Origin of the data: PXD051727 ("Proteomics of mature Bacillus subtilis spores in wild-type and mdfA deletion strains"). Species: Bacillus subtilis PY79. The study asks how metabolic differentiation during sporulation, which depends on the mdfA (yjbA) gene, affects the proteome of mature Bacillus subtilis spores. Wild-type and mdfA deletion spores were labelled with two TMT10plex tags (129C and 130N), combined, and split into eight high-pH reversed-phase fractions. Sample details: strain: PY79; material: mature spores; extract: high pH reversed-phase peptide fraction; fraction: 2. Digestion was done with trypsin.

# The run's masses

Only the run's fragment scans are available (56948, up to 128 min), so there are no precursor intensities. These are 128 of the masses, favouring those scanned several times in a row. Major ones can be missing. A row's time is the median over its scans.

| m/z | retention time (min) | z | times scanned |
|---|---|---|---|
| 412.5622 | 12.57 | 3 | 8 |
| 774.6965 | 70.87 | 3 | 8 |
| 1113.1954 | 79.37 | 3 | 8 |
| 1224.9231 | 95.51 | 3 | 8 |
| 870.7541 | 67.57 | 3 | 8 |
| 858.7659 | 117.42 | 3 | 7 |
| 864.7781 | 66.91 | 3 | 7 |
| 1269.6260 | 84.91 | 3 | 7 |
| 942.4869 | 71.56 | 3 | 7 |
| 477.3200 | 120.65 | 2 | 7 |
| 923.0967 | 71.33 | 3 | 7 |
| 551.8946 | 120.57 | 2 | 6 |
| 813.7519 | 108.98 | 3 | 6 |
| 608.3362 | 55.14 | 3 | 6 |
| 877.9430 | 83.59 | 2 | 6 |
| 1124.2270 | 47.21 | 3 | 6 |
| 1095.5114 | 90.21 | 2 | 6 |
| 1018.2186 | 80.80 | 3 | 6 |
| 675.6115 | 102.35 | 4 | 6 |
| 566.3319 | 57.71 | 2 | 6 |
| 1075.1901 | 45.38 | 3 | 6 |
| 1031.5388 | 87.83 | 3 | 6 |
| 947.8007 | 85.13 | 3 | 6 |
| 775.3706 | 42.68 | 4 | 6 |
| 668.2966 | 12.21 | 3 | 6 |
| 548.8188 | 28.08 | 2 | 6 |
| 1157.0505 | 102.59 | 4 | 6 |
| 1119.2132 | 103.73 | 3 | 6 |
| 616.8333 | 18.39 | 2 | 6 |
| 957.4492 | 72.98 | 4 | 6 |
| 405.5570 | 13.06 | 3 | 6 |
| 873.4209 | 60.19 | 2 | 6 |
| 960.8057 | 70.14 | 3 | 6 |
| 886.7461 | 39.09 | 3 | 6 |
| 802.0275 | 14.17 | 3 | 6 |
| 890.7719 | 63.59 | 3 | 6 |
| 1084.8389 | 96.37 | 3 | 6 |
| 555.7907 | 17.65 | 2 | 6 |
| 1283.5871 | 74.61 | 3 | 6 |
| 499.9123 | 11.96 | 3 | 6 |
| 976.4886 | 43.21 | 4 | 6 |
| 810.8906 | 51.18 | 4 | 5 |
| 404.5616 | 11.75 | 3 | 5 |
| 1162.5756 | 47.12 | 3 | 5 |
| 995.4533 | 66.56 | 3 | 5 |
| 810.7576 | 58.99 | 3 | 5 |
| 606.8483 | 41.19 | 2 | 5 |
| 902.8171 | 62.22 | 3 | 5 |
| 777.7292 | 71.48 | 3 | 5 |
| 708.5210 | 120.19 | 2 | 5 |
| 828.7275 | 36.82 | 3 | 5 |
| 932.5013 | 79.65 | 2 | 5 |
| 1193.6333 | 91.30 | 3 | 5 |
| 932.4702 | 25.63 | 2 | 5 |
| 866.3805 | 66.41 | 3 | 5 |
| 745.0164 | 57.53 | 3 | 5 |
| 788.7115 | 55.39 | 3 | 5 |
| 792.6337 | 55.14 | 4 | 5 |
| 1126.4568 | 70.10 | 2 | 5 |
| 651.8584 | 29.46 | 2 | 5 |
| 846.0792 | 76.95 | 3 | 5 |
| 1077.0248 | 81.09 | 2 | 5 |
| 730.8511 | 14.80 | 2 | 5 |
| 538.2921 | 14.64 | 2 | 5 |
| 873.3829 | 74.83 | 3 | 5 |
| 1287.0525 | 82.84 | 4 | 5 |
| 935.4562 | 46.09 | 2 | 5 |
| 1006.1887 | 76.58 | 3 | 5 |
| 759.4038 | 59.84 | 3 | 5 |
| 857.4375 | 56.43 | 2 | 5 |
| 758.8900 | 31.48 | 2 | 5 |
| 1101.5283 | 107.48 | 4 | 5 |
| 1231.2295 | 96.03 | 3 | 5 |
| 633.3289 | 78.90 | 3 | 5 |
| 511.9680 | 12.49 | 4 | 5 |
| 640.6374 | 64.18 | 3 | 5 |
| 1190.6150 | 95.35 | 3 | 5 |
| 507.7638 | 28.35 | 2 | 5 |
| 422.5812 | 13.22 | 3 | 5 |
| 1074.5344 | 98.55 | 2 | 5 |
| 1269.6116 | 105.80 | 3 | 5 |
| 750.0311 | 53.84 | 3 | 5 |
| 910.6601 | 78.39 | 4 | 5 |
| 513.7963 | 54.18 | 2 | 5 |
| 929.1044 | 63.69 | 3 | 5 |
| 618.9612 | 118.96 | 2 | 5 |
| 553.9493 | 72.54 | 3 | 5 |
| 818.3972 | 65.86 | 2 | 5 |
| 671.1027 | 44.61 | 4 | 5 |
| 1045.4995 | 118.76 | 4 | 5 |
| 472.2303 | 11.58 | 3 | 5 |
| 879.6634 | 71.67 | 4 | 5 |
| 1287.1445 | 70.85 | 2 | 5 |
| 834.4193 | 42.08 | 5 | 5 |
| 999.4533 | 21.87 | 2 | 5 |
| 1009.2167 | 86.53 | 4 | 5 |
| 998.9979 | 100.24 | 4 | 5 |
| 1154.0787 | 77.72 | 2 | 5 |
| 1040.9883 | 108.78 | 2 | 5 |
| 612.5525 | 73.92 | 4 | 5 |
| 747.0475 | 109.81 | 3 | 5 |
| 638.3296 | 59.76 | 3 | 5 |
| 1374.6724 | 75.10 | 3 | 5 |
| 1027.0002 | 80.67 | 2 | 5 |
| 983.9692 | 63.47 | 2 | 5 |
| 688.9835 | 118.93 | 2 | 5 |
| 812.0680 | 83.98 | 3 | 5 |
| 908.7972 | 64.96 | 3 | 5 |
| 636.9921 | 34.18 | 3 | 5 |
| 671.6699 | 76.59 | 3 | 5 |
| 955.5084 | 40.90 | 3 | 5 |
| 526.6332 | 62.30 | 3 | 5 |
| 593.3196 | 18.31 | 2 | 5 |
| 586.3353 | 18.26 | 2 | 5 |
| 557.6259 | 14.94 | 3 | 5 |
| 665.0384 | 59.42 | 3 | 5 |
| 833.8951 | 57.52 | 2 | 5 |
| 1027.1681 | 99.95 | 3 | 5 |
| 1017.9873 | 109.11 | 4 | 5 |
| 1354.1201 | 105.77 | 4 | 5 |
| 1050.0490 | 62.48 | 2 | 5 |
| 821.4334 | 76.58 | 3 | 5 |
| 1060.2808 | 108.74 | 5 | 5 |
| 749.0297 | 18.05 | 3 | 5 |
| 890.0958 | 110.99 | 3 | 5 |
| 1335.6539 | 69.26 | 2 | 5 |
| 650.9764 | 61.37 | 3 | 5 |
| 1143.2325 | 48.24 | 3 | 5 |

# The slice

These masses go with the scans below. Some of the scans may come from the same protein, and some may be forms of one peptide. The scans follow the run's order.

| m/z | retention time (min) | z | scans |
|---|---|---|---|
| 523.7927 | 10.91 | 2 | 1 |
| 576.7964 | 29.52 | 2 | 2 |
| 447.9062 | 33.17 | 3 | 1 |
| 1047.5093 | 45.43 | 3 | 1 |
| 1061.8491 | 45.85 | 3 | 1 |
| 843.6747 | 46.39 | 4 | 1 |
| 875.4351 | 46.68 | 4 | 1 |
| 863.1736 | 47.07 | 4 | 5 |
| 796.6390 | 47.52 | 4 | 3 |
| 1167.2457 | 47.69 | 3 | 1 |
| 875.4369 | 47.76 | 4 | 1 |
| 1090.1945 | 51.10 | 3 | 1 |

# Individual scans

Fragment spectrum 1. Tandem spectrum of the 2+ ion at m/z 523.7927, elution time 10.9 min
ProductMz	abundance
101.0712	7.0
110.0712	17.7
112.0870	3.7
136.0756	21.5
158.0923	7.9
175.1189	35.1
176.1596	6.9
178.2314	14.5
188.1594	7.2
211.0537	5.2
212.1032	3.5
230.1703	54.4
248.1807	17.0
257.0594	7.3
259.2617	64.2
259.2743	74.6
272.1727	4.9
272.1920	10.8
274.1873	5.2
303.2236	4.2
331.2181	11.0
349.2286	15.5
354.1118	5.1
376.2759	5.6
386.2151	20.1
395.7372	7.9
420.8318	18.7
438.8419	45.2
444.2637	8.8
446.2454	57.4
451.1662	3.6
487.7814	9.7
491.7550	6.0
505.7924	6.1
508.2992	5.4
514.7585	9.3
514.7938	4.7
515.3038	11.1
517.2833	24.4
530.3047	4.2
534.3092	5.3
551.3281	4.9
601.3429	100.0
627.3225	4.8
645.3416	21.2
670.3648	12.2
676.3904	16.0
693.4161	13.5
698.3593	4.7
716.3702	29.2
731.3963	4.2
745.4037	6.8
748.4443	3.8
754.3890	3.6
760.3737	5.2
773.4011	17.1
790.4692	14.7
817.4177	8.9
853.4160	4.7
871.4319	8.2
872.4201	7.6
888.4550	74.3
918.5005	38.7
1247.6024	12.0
Best hit: [+229.1629]-TN[+0.9840]AQQVR - high
Source protein: Small, acid-soluble spore protein gamma-type (sspE, P07784) (or a close relative)
Fragment ions: {"601.3429": "y5", "446.2454": "b2", "230.1703": "whole tag", "175.1189": "y1", "716.3702": "y6", "517.2833": "b3", "645.3416": "b4", "773.4011": "b5", "331.2181": "b1", "158.0923": "y1-NH3", "101.0712": "immonium Q", "745.4037": "a5", "274.1873": "y2", "514.7938": "parent-H2O^2", "303.2236": "a1", "530.3047": "y4", "112.0870": "immonium R-NH3"}

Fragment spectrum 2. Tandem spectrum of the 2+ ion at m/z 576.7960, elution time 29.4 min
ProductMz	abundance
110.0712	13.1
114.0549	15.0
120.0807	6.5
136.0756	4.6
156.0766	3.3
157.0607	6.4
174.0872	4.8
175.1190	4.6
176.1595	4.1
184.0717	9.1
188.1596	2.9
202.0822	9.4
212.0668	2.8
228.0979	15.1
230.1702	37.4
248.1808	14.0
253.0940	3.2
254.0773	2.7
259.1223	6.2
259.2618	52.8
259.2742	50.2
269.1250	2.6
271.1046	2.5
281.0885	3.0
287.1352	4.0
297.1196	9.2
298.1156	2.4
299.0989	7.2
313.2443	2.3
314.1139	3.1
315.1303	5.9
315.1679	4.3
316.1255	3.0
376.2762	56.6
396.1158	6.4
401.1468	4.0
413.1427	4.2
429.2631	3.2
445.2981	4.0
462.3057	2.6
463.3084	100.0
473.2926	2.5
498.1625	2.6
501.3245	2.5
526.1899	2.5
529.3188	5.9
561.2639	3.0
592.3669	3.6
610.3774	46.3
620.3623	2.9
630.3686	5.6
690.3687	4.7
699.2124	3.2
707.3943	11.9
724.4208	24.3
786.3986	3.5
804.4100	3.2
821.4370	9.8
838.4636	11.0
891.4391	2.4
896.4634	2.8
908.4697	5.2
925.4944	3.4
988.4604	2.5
Best hit: [+42.0106]-ANSNNFSK[+229.1629] - high
Source protein: Small, acid-soluble spore protein gamma-type (sspE, P07784)
Fragment ions: {"463.3084": "y2", "376.2762": "y1", "610.3774": "y3", "230.1702": "whole tag", "724.4208": "y4", "228.0979": "b2", "114.0549": "b1", "707.3943": "y4-NH3", "838.4636": "y5", "821.4370": "y5-NH3", "202.0822": "internal NS", "297.1196": "b3-H2O", "184.0717": "internal NS-H2O", "120.0807": "immonium F", "315.1303": "b3", "908.4697": "y6-NH3", "174.0872": "internal NS-CO", "287.1352": "a3", "445.2981": "y2-H2O", "592.3669": "y3-H2O", "925.4944": "y6", "316.1255": "internal NSN", "526.1899": "b5-NH3", "298.1156": "internal NSN-H2O"}

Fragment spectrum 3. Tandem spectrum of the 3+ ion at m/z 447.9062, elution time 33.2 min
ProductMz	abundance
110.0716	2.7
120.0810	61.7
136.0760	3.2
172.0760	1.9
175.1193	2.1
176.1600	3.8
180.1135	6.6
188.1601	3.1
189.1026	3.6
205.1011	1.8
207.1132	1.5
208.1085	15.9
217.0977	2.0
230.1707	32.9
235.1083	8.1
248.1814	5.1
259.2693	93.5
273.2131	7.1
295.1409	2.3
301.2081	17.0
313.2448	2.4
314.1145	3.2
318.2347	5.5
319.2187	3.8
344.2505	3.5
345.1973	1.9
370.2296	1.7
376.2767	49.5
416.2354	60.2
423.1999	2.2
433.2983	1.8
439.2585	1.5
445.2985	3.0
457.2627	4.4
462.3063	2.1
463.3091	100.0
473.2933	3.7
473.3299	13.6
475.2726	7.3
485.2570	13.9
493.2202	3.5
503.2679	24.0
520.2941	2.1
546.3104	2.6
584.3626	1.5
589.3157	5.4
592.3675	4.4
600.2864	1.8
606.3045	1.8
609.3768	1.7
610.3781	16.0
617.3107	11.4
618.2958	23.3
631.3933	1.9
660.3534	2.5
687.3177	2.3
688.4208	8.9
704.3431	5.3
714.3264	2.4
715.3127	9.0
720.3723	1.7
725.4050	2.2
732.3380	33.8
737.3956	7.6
Compared with scan 2, the neutral mass is about 189.12 Da heavier. The peaks in common include that scan's y1, y2 and y3.
Best hit: [+229.1629]-AN[+0.9840]SNN[+0.9840]FSK[+229.1629] - medium; [+229.1629]-AN[+0.9840]SN[+0.9840]NFSK[+229.1629] - very low
Too few site-determining ions to place the modification firmly.
Source protein: Small, acid-soluble spore protein gamma-type (sspE, P07784)
Fragment ions (first sequence): {"463.3091": "y2", "120.0810": "immonium F", "416.2354": "b2", "376.2767": "y1", "732.3380": "b5", "230.1707": "whole tag", "503.2679": "b3", "301.2081": "b1", "610.3781": "y3", "485.2570": "b3-H2O", "617.3107": "b4", "715.3127": "b5-NH3", "235.1083": "internal FS", "475.2726": "a3", "273.2131": "a1", "589.3157": "a4", "704.3431": "a5", "592.3675": "y3-H2O", "445.2985": "y2-H2O", "714.3264": "b5-H2O", "725.4050": "y4", "217.0977": "internal FS-H2O", "600.2864": "b4-NH3", "207.1132": "internal FS-CO"}

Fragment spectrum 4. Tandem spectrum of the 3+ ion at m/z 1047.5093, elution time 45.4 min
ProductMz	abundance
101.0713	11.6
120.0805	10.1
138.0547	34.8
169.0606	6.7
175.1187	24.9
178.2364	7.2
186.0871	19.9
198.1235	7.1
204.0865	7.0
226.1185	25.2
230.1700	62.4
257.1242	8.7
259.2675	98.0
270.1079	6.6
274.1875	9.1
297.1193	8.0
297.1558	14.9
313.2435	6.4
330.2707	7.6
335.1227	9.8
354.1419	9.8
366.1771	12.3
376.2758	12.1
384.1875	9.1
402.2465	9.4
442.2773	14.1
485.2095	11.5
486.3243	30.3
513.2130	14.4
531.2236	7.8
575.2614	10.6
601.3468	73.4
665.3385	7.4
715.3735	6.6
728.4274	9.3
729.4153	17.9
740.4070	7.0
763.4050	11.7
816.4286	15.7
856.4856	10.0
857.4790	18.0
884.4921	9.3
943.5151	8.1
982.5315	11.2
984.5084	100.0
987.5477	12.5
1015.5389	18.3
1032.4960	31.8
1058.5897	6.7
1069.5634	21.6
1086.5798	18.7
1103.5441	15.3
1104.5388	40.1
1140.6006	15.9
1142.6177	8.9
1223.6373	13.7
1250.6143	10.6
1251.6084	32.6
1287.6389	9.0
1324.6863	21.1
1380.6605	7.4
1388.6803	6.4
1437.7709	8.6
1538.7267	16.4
Best hit: [+229.1629]-QNQQSAAGQQGQFGTEFASETDAQQVR - fairly high
Source protein: a variant or close relative of Small, acid-soluble spore protein gamma-type (sspE, P07784)
Fragment ions: {"601.3468": "y5", "230.1700": "whole tag", "1104.5388": "y10", "1251.6084": "y11", "175.1187": "y1", "1538.7267": "y14", "101.0713": "immonium Q", "120.0805": "immonium F", "402.2465": "y3", "274.1875": "y2", "1380.6605": "y12"}

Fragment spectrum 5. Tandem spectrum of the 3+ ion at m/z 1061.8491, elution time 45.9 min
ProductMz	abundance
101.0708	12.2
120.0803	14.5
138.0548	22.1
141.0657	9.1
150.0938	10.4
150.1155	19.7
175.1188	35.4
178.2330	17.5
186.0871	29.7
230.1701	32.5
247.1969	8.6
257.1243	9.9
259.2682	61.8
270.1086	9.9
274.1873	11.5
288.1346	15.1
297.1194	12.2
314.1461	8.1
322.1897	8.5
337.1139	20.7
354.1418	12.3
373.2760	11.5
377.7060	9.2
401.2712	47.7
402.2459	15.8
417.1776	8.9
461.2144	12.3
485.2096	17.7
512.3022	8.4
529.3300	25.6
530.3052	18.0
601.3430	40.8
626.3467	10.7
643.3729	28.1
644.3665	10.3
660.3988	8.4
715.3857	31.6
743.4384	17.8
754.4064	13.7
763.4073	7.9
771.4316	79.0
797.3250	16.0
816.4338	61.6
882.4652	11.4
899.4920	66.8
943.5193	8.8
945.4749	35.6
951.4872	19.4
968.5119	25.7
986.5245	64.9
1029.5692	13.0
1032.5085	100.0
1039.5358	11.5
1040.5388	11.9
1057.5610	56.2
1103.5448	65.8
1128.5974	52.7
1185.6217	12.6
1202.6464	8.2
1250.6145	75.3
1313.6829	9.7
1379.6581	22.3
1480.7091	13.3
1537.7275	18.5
Best hit: [+229.1629]-KQNQQSASGQGQFGTEFASETNVQQVR - low
Source protein: a variant or close relative of Small, acid-soluble spore protein gamma-type (sspE, P07784), if the peptide is right
Fragment ions: {"175.1188": "y1", "230.1701": "whole tag", "530.3052": "y4", "402.2459": "y3", "120.0803": "immonium F", "101.0708": "immonium Q", "274.1873": "y2", "943.5193": "b6"}

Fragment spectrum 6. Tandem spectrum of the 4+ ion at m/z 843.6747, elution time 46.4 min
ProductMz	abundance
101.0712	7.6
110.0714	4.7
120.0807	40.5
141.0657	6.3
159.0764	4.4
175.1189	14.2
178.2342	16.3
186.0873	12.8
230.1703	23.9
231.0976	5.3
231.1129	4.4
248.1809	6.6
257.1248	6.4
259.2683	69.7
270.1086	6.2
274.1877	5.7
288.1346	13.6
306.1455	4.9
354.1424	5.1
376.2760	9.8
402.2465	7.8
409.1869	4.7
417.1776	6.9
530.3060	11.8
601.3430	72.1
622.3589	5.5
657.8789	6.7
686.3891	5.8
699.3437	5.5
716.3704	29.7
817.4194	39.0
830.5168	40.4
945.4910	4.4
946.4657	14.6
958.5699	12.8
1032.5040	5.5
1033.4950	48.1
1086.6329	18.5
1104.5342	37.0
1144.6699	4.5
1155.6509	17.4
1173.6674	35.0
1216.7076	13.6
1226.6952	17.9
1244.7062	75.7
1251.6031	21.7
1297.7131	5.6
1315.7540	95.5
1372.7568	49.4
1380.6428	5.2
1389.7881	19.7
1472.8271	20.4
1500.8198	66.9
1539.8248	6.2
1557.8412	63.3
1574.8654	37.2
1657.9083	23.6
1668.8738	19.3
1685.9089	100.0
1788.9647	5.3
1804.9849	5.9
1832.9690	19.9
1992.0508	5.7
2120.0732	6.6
Best hit: [+229.1629]-K[+229.1629]Q[+0.9840]NQQSAAGQGQFGTEFASETDAQQVR as its M+1 isotope - fairly high
Source protein: Small, acid-soluble spore protein gamma-type (sspE, P07784) (or a close relative)
Fragment ions: {"1685.9089": "b12", "1244.7062": "b7", "601.3430": "y5", "1500.8198": "b10", "1557.8412": "b11", "1372.7568": "b9", "1033.4950": "y9", "120.0807": "immonium F", "830.5168": "b3", "817.4194": "y7", "1104.5342": "y10", "1173.6674": "b6", "716.3704": "y6", "230.1703": "whole tag", "1657.9083": "a12", "1251.6031": "y11", "1472.8271": "a10", "1832.9690": "b13", "1668.8738": "b12-NH3", "1086.6329": "b5", "1226.6952": "b7-H2O", "1155.6509": "b6-H2O", "946.4657": "y8", "175.1189": "y1", "1216.7076": "a7", "288.1346": "internal FGT-H2O", "186.0873": "internal GQ", "958.5699": "b4", "530.3060": "y4", "402.2465": "y3", "101.0712": "immonium Q", "2120.0732": "b16", "257.1248": "internal QQ", "141.0657": "internal SA-H2O", "1539.8248": "b11-H2O", "1804.9849": "a13", "274.1877": "y2", "699.3437": "y6-NH3", "231.0976": "internal TE", "1380.6428": "y12", "306.1455": "internal FGT", "945.4910": "b14^2", "159.0764": "internal SA"}

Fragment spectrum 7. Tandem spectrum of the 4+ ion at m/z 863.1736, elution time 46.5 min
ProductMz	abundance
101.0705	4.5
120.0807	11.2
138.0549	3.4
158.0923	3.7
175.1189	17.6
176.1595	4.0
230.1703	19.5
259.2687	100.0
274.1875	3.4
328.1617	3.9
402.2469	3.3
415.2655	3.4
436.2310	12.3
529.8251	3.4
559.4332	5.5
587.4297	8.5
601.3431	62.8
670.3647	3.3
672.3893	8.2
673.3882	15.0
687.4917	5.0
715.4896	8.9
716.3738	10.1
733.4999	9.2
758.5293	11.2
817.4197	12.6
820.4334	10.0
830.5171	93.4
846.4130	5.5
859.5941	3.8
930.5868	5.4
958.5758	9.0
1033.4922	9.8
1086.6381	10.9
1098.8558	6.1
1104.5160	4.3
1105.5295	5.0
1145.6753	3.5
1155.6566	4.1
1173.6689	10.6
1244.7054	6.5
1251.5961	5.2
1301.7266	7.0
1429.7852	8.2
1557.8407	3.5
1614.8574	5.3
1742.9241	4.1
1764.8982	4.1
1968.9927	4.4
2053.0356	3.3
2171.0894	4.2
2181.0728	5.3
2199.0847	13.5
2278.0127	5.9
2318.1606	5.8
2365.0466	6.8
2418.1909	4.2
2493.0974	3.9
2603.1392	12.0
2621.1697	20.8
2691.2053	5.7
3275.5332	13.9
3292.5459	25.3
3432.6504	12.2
Best hit: [+229.1629]-K[+229.1629]QNQQSAAGQGQFGT[+79.9663]EFASETDAQQVR - low; [+229.1629]-K[+229.1629]QNQQS[+79.9663]AAGQGQFGTEFASETDAQQVR - low
Too few site-determining ions to place the modification firmly.
Source protein: Small, acid-soluble spore protein gamma-type (sspE, P07784) (or a close relative)
Fragment ions (first sequence): {"601.3431": "y5", "2621.1697": "y24", "230.1703": "whole tag", "175.1189": "y1", "3275.5332": "b26", "2199.0847": "b16", "817.4197": "y7", "2603.1392": "y24-H2O", "120.0807": "immonium F", "716.3738": "y6", "1033.4922": "y9", "715.4896": "b2", "587.4297": "b1", "2365.0466": "y22", "2278.0127": "y21", "559.4332": "a1", "2181.0728": "b16-H2O", "1251.5961": "y11", "687.4917": "a2", "101.0705": "immonium Q", "1104.5160": "y10", "1155.6566": "b6-NH3", "328.1617": "internal AQQ", "2493.0974": "y23", "158.0923": "y1-NH3", "415.2655": "b3^2", "274.1875": "y2", "402.2469": "y3"}

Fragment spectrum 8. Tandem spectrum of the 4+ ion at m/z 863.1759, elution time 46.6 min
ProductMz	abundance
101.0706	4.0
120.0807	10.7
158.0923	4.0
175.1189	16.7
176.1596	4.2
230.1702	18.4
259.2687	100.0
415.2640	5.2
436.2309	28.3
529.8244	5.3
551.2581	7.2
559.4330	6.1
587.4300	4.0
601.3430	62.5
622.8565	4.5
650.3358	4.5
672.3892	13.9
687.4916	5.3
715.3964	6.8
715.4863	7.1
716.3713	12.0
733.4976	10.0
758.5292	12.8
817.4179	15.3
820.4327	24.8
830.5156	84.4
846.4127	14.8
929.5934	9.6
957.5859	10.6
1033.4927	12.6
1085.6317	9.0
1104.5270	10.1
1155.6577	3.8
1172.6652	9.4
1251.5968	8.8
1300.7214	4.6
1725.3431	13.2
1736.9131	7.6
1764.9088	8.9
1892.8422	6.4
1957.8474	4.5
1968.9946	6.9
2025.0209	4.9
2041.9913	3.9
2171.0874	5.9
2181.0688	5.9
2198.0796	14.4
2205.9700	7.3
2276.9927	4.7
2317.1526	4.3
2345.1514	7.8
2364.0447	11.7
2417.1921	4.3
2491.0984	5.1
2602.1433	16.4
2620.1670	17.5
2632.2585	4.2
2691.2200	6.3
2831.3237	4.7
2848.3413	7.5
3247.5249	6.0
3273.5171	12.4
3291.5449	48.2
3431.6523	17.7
Best hit: [+229.1629]-K[+229.1629]QNQQSAAGQGQFGT[+79.9663]EFASETDAQQVR - low; [+229.1629]-K[+229.1629]QNQQS[+79.9663]AAGQGQFGTEFASETDAQQVR - very low
Too few site-determining ions to place the modification firmly.
Source protein: Small, acid-soluble spore protein gamma-type (sspE, P07784) (or a close relative)
Fragment ions (first sequence): {"601.3430": "y5", "230.1702": "whole tag", "175.1189": "y1", "817.4179": "y7", "1033.4927": "y9", "716.3713": "y6", "120.0807": "immonium F", "957.5859": "b4", "1104.5270": "y10", "929.5934": "a4", "1172.6652": "b6", "1085.6317": "b5", "1251.5968": "y11", "715.4863": "b2", "559.4330": "a1", "2181.0688": "b16-H2O", "687.4916": "a2", "415.2640": "b3^2", "2831.3237": "b22-H2O", "2417.1921": "b18", "101.0706": "immonium Q", "158.0923": "y1-NH3", "587.4300": "b1", "1155.6577": "b6-NH3"}

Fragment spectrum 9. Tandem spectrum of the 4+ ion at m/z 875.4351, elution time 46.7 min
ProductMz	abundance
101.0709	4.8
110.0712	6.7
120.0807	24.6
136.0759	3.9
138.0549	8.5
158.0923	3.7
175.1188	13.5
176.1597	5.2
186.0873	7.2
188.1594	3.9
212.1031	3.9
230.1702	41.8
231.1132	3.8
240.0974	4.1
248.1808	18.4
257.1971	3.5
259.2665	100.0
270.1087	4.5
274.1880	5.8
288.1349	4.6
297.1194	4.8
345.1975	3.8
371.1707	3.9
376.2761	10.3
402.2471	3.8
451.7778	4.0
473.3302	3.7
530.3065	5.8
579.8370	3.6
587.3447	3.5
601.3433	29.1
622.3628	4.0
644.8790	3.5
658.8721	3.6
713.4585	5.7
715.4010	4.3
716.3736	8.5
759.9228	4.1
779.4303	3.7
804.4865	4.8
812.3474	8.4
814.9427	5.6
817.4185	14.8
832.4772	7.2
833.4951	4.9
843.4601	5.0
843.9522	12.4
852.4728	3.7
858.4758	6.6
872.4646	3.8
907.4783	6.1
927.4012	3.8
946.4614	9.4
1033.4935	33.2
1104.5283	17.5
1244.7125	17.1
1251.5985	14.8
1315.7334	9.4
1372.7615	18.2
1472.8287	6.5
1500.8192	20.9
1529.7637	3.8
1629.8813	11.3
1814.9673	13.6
Relative to scan 4, the neutral mass is about 358.21 Da heavier. The peaks in common include that scan's y1, y2, y3, y5, y10 and y11.
Best hit: [+229.1629]-K[+229.1629]QN[+0.9840]QQSAAGQQGQFGTEFASETDAQQVR - low; [+229.1629]-K[+229.1629]QNQQ[+0.9840]SAAGQQGQFGTEFASETDAQQVR - very low; [+229.1629]-K[+229.1629]Q[+0.9840]NQQSAAGQQGQFGTEFASETDAQQVR - very low; [+229.1629]-K[+229.1629]QNQ[+0.9840]QSAAGQQGQFGTEFASETDAQQVR - very low
Too few site-determining ions to place the modification firmly.
Source protein: a variant or close relative of Small, acid-soluble spore protein gamma-type (sspE, P07784)
Fragment ions (first sequence): {"230.1702": "whole tag", "1033.4935": "y9", "601.3433": "y5", "120.0807": "immonium F", "1500.8192": "b10", "1372.7615": "b9", "1104.5283": "y10", "1244.7125": "b7", "1251.5985": "y11", "817.4185": "y7", "175.1188": "y1", "1315.7334": "b8", "946.4614": "y8", "716.3736": "y6", "186.0873": "internal GQ", "1472.8287": "a10", "907.4783": "b13^2", "274.1880": "y2", "530.3065": "y4", "814.9427": "b11^2", "843.4601": "b12^2", "101.0709": "immonium Q", "371.1707": "internal GQQG", "402.2471": "y3", "158.0923": "y1-NH3"}

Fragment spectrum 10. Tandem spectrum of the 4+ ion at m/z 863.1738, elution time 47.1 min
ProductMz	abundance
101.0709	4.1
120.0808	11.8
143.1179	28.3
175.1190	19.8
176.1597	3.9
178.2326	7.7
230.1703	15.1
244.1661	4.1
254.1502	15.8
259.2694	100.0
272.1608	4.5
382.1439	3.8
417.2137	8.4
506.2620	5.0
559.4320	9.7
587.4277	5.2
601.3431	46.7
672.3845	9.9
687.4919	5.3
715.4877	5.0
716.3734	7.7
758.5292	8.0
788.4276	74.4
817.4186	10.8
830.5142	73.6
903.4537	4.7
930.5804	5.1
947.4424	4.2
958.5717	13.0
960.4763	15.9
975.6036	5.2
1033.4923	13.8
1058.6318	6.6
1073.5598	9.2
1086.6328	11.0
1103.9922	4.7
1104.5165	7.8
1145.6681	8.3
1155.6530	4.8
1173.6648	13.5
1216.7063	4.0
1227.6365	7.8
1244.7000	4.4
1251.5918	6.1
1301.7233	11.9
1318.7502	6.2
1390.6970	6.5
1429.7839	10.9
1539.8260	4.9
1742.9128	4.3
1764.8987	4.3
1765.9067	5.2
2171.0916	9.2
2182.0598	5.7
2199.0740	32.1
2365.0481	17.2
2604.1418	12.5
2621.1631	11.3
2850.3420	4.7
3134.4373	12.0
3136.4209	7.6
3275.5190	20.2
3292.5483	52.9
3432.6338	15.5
Best hit: [+229.1629]-K[+229.1629]QNQQSAAGQGQFGT[+79.9663]EFASETDAQQVR - low; [+229.1629]-K[+229.1629]QNQQS[+79.9663]AAGQGQFGTEFASETDAQQVR - very low
Too few site-determining ions to place the modification firmly.
Source protein: Small, acid-soluble spore protein gamma-type (sspE, P07784) (or a close relative)
Fragment ions (first sequence): {"601.3431": "y5", "2199.0740": "b16", "3275.5190": "b26", "175.1190": "y1", "2365.0481": "y22", "230.1703": "whole tag", "1033.4923": "y9", "2604.1418": "y24-NH3", "120.0808": "immonium F", "2621.1631": "y24", "817.4186": "y7", "559.4320": "a1", "1104.5165": "y10", "716.3734": "y6", "1251.5918": "y11", "2182.0598": "b16-NH3", "687.4919": "a2", "587.4277": "b1", "715.4877": "b2", "1539.8260": "b11-NH3", "1155.6530": "b6-NH3", "1103.9922": "y20^2", "101.0709": "immonium Q"}

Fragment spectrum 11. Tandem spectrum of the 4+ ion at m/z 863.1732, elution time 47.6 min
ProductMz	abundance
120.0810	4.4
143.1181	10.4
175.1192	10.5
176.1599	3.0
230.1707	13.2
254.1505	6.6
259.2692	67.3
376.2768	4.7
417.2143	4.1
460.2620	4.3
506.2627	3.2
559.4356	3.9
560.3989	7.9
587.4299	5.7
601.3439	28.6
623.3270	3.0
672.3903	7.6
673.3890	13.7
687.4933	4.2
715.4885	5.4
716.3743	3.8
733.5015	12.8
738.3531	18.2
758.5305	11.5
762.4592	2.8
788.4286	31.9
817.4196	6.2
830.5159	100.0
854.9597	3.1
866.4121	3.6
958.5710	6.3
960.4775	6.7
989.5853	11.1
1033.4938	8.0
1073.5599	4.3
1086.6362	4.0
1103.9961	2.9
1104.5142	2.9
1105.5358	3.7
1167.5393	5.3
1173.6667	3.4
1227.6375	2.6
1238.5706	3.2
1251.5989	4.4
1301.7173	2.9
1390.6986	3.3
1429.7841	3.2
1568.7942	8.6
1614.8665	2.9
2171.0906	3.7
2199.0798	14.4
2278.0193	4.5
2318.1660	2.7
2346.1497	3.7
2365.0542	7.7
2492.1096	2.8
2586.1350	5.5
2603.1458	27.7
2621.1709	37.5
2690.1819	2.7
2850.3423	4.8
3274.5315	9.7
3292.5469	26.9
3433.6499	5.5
Best hit: [+229.1629]-K[+229.1629]QNQQSAAGQGQFGT[+79.9663]EFASETDAQQVR - low; [+229.1629]-K[+229.1629]QNQQS[+79.9663]AAGQGQFGTEFASETDAQQVR - very low
Too few site-determining ions to place the modification firmly.
Source protein: Small, acid-soluble spore protein gamma-type (sspE, P07784) (or a close relative)
Fragment ions (first sequence): {"2621.1709": "y24", "601.3439": "y5", "2603.1458": "y24-H2O", "2199.0798": "b16", "230.1707": "whole tag", "175.1192": "y1", "1033.4938": "y9", "2365.0542": "y22", "817.4196": "y7", "587.4299": "b1", "715.4885": "b2", "2278.0193": "y21", "120.0810": "immonium F", "1251.5989": "y11", "687.4933": "a2", "559.4356": "a1", "716.3743": "y6", "2346.1497": "b17", "1104.5142": "y10"}

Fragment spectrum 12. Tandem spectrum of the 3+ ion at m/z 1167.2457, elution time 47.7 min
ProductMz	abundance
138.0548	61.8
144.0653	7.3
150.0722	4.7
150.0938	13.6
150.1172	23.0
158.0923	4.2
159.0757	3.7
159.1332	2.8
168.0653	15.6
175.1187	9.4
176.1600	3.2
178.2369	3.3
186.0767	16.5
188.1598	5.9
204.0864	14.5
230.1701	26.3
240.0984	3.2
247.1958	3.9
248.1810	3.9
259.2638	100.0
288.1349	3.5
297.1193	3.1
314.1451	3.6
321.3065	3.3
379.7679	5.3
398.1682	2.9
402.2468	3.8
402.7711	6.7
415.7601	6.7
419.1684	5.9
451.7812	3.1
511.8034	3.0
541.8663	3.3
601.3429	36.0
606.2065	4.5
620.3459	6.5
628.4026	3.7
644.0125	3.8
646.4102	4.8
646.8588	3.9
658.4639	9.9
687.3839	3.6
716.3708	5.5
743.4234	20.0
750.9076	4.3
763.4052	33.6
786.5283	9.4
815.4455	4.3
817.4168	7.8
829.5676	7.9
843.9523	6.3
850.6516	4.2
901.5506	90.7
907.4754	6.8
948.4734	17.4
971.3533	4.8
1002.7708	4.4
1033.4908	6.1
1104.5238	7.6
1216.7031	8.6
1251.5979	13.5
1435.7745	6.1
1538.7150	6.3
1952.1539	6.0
Best hit: [+229.1629]-K[+229.1629]Q[+0.9840]NQQSAAGQQGQFGTEFASETDAQQVR as its M+1 isotope - very low; [+229.1629]-K[+229.1629]QN[+0.9840]QQSAAGQQ[+0.9840]GQFGTEFASETDAQQVR - very low; [+229.1629]-K[+229.1629]QN[+0.9840]Q[+0.9840]QSAAGQQGQFGTEFASETDAQQVR - very low; [+229.1629]-K[+229.1629]QN[+0.9840]QQ[+0.9840]SAAGQQGQFGTEFASETDAQQVR - very low
Source protein: a variant or close relative of Small, acid-soluble spore protein gamma-type (sspE, P07784), if the peptide is right
Fragment ions (first sequence): {"601.3429": "y5", "230.1701": "whole tag", "1251.5979": "y11", "175.1187": "y1", "817.4168": "y7", "1104.5238": "y10", "907.4754": "b13^2", "415.7601": "b3^2", "1538.7150": "y14", "1033.4908": "y9", "716.3708": "y6", "750.9076": "b10^2", "158.0923": "y1-NH3", "402.2468": "y3"}

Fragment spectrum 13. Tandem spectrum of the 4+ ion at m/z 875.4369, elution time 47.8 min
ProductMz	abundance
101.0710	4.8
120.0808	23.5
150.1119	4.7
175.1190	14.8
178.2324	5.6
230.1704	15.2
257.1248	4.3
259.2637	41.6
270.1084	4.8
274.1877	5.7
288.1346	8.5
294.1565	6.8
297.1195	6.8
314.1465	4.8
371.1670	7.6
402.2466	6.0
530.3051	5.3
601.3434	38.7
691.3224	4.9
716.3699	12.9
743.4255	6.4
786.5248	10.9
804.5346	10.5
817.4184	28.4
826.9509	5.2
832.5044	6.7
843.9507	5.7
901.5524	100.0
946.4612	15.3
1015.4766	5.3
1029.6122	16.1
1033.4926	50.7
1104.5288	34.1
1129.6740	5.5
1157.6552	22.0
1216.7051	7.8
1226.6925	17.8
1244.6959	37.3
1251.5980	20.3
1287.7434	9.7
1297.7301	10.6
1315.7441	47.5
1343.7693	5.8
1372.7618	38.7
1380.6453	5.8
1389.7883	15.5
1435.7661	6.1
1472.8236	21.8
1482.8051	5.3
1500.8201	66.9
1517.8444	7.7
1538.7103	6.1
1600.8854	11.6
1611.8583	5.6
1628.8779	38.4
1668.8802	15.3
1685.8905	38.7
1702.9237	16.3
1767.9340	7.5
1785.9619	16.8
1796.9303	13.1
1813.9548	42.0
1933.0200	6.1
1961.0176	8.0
Compared with scan 4, the neutral mass is about 358.21 Da heavier. Recurring here: that scan's y1, y2, y3, y5, y10, y11, y12 and y14.
Best hit: [+229.1629]-K[+229.1629]QN[+0.9840]QQSAAGQQGQFGTEFASETDAQQVR - medium; [+229.1629]-K[+229.1629]QNQQ[+0.9840]SAAGQQGQFGTEFASETDAQQVR - very low; [+229.1629]-K[+229.1629]Q[+0.9840]NQQSAAGQQGQFGTEFASETDAQQVR - very low; [+229.1629]-K[+229.1629]QNQ[+0.9840]QSAAGQQGQFGTEFASETDAQQVR - very low
Too few site-determining ions to place the modification firmly.
Source protein: a variant or close relative of Small, acid-soluble spore protein gamma-type (sspE, P07784)
Fragment ions (first sequence): {"1500.8201": "b10", "1033.4926": "y9", "1315.7441": "b8", "1813.9548": "b13", "601.3434": "y5", "1372.7618": "b9", "1685.8905": "b12", "1628.8779": "b11", "1244.6959": "b7", "1104.5288": "y10", "817.4184": "y7", "120.0808": "immonium F", "1472.8236": "a10", "1251.5980": "y11", "1226.6925": "b7-H2O", "1785.9619": "a13", "946.4612": "y8", "1668.8802": "b12-NH3", "230.1704": "whole tag", "175.1190": "y1", "1796.9303": "b13-NH3", "716.3699": "y6", "1600.8854": "a11", "1297.7301": "b8-H2O", "1287.7434": "a8", "1961.0176": "b14", "1216.7051": "a7", "371.1670": "internal GQQG", "1933.0200": "a14", "1538.7103": "y14", "402.2466": "y3", "1380.6453": "y12", "274.1877": "y2", "1611.8583": "b11-NH3", "1015.4766": "y9-H2O", "530.3051": "y4", "1482.8051": "b10-H2O", "101.0710": "immonium Q", "314.1465": "internal GQQ", "257.1248": "internal QQ"}

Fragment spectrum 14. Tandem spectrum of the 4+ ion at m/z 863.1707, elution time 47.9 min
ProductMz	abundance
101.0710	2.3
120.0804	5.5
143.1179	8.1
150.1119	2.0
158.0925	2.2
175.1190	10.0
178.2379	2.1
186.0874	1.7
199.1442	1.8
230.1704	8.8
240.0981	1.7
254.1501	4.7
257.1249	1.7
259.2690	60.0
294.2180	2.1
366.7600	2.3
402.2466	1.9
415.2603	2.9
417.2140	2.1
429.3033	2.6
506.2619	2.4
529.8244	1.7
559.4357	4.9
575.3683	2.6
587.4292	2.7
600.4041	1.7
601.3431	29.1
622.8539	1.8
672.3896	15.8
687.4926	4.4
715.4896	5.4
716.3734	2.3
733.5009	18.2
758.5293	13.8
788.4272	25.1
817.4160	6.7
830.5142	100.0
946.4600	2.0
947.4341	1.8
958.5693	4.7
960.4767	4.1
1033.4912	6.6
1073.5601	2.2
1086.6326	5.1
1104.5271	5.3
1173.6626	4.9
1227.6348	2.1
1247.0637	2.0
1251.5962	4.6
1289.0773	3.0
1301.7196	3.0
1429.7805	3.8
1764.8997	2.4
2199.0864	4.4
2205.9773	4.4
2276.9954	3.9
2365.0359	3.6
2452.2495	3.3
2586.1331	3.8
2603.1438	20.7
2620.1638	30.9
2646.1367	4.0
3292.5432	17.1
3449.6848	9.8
Best hit: [+229.1629]-K[+229.1629]QNQQS[+79.9663]AAGQGQFGTEFASETDAQQVR - low; [+229.1629]-K[+229.1629]QNQQSAAGQGQFGT[+79.9663]EFASETDAQQVR - low
Too few site-determining ions to place the modification firmly.
Source protein: Small, acid-soluble spore protein gamma-type (sspE, P07784) (or a close relative)
Fragment ions (first sequence): {"601.3431": "y5", "2603.1438": "y24-H2O", "175.1190": "y1", "230.1704": "whole tag", "817.4160": "y7", "1033.4912": "y9", "120.0804": "immonium F", "715.4896": "b2", "1104.5271": "y10", "559.4357": "a1", "1251.5962": "y11", "687.4926": "a2", "2199.0864": "b16", "2365.0359": "y22", "587.4292": "b1", "1764.8997": "b12", "716.3734": "y6", "101.0710": "immonium Q", "158.0925": "y1-NH3", "294.2180": "b1^2", "946.4600": "y8", "402.2466": "y3", "257.1249": "internal AGQ"}

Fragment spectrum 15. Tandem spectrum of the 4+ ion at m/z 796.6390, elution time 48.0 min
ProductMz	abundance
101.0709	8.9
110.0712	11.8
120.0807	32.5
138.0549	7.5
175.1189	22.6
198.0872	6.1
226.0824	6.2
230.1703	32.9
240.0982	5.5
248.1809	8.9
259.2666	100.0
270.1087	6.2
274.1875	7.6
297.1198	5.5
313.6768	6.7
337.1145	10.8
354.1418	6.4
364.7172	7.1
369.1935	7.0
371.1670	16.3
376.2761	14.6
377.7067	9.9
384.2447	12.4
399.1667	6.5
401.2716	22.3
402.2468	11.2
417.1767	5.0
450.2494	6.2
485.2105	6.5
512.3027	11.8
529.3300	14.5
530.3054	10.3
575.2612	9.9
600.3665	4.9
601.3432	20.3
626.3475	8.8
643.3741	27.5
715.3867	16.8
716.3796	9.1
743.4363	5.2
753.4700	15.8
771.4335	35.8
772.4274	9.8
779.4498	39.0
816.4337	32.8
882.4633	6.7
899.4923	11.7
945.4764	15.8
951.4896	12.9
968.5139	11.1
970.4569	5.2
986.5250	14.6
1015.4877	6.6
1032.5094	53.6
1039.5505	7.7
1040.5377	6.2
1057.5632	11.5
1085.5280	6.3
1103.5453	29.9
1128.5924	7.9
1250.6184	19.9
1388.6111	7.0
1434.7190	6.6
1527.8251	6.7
Best hit: [+229.1629]-KQNQQSASGQGQFGTEFASETNVQQVR - low; K[+229.1629]QNQQSASGQGQFGTEFASETNVQQVR - very low
Too few site-determining ions to place the modification firmly.
Source protein: a variant or close relative of Small, acid-soluble spore protein gamma-type (sspE, P07784), if the peptide is right
Fragment ions (first sequence): {"230.1703": "whole tag", "120.0807": "immonium F", "175.1189": "y1", "402.2468": "y3", "530.3054": "y4", "101.0709": "immonium Q", "274.1875": "y2", "364.7172": "b4^2", "600.3665": "b3"}

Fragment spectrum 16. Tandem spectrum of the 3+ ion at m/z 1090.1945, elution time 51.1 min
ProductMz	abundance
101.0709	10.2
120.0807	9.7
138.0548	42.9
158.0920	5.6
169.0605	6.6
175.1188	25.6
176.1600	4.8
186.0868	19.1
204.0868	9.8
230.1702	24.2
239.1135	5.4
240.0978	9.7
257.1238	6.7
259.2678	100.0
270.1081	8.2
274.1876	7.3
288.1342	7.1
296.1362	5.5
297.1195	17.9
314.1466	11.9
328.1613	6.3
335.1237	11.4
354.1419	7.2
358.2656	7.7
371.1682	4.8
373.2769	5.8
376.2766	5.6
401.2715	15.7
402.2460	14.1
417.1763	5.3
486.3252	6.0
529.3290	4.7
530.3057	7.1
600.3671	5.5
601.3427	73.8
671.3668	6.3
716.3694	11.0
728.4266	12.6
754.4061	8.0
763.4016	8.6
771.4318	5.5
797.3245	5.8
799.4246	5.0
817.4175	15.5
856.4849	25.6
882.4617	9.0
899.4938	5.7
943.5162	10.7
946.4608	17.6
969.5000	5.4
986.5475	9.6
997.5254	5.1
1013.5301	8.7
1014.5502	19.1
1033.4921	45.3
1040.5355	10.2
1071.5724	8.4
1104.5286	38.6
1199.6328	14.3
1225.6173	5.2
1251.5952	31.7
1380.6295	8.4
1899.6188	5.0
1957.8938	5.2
Compared with scan 4, this peptide measures about 128.06 Da heavier. Shared peaks include scan 4's y1, y2, y3, y5, y10 and y11.
Best hit: [+229.1629]-KQNQQSAAGQQGQFGTEFASETDAQQVR - low; K[+229.1629]QNQQSAAGQQGQFGTEFASETDAQQVR - low
Too few site-determining ions to place the modification firmly.
Source protein: a variant or close relative of Small, acid-soluble spore protein gamma-type (sspE, P07784)
Fragment ions (first sequence): {"601.3427": "y5", "1033.4921": "y9", "1104.5286": "y10", "1251.5952": "y11", "175.1188": "y1", "856.4849": "b5", "230.1702": "whole tag", "186.0868": "internal GQ", "1014.5502": "b7", "946.4608": "y8", "817.4175": "y7", "402.2460": "y3", "728.4266": "b4", "314.1466": "internal GQQ", "716.3694": "y6", "943.5162": "b6", "101.0709": "immonium Q", "120.0807": "immonium F", "1380.6295": "y12", "358.2656": "b1", "274.1876": "y2", "530.3057": "y4", "257.1238": "internal QQ", "328.1613": "internal AQQ", "486.3252": "b2", "158.0920": "y1-NH3", "600.3671": "b3", "997.5254": "b7-NH3", "371.1682": "internal QNQ"}

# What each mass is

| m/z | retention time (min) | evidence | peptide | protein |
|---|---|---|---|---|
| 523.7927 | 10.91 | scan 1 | [+229.1629]-TN[+0.9840]AQQVR | sspE (or a close relative) |
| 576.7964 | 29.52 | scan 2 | [+42.0106]-ANSNNFSK[+229.1629] | sspE |
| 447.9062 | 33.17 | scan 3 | [+229.1629]-AN[+0.9840]SNN[+0.9840]FSK[+229.1629] (site uncertain) | sspE |
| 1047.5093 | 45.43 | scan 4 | [+229.1629]-QNQQSAAGQQGQFGTEFASETDAQQVR | a variant or close relative of sspE |
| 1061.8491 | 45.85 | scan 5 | [+229.1629]-KQNQQSASGQGQFGTEFASETNVQQVR (only a guess) | a variant or close relative of sspE, if the peptide is right |
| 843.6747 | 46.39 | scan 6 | [+229.1629]-K[+229.1629]Q[+0.9840]NQQSAAGQGQFGTEFASETDAQQVR as its M+1 isotope | sspE (or a close relative) |
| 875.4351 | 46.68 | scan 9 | [+229.1629]-K[+229.1629]QN[+0.9840]QQSAAGQQGQFGTEFASETDAQQVR (site uncertain) | a variant or close relative of sspE |
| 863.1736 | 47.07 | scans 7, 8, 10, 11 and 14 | [+229.1629]-K[+229.1629]QNQQSAAGQGQFGT[+79.9663]EFASETDAQQVR (site uncertain) | sspE (or a close relative) |
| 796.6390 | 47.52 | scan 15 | [+229.1629]-KQNQQSASGQGQFGTEFASETNVQQVR (uncertain) | a variant or close relative of sspE, if the peptide is right |
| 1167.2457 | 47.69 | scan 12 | [+229.1629]-K[+229.1629]Q[+0.9840]NQQSAAGQQGQFGTEFASETDAQQVR as its M+1 isotope (only a guess) | a variant or close relative of sspE, if the peptide is right |
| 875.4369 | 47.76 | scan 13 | [+229.1629]-K[+229.1629]QN[+0.9840]QQSAAGQQGQFGTEFASETDAQQVR (site uncertain) | a variant or close relative of sspE |
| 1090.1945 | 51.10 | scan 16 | [+229.1629]-KQNQQSAAGQQGQFGTEFASETDAQQVR (site uncertain) | a variant or close relative of sspE |

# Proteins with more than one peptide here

- Scans 1, 2, 3, 4, 6, 7, 8, 9, 10, 11, 13, 14 and 16: 5 peptides of Small, acid-soluble spore protein gamma-type (sspE, P07784) or of its close relatives. Scans 5, 12 and 15 may belong here too.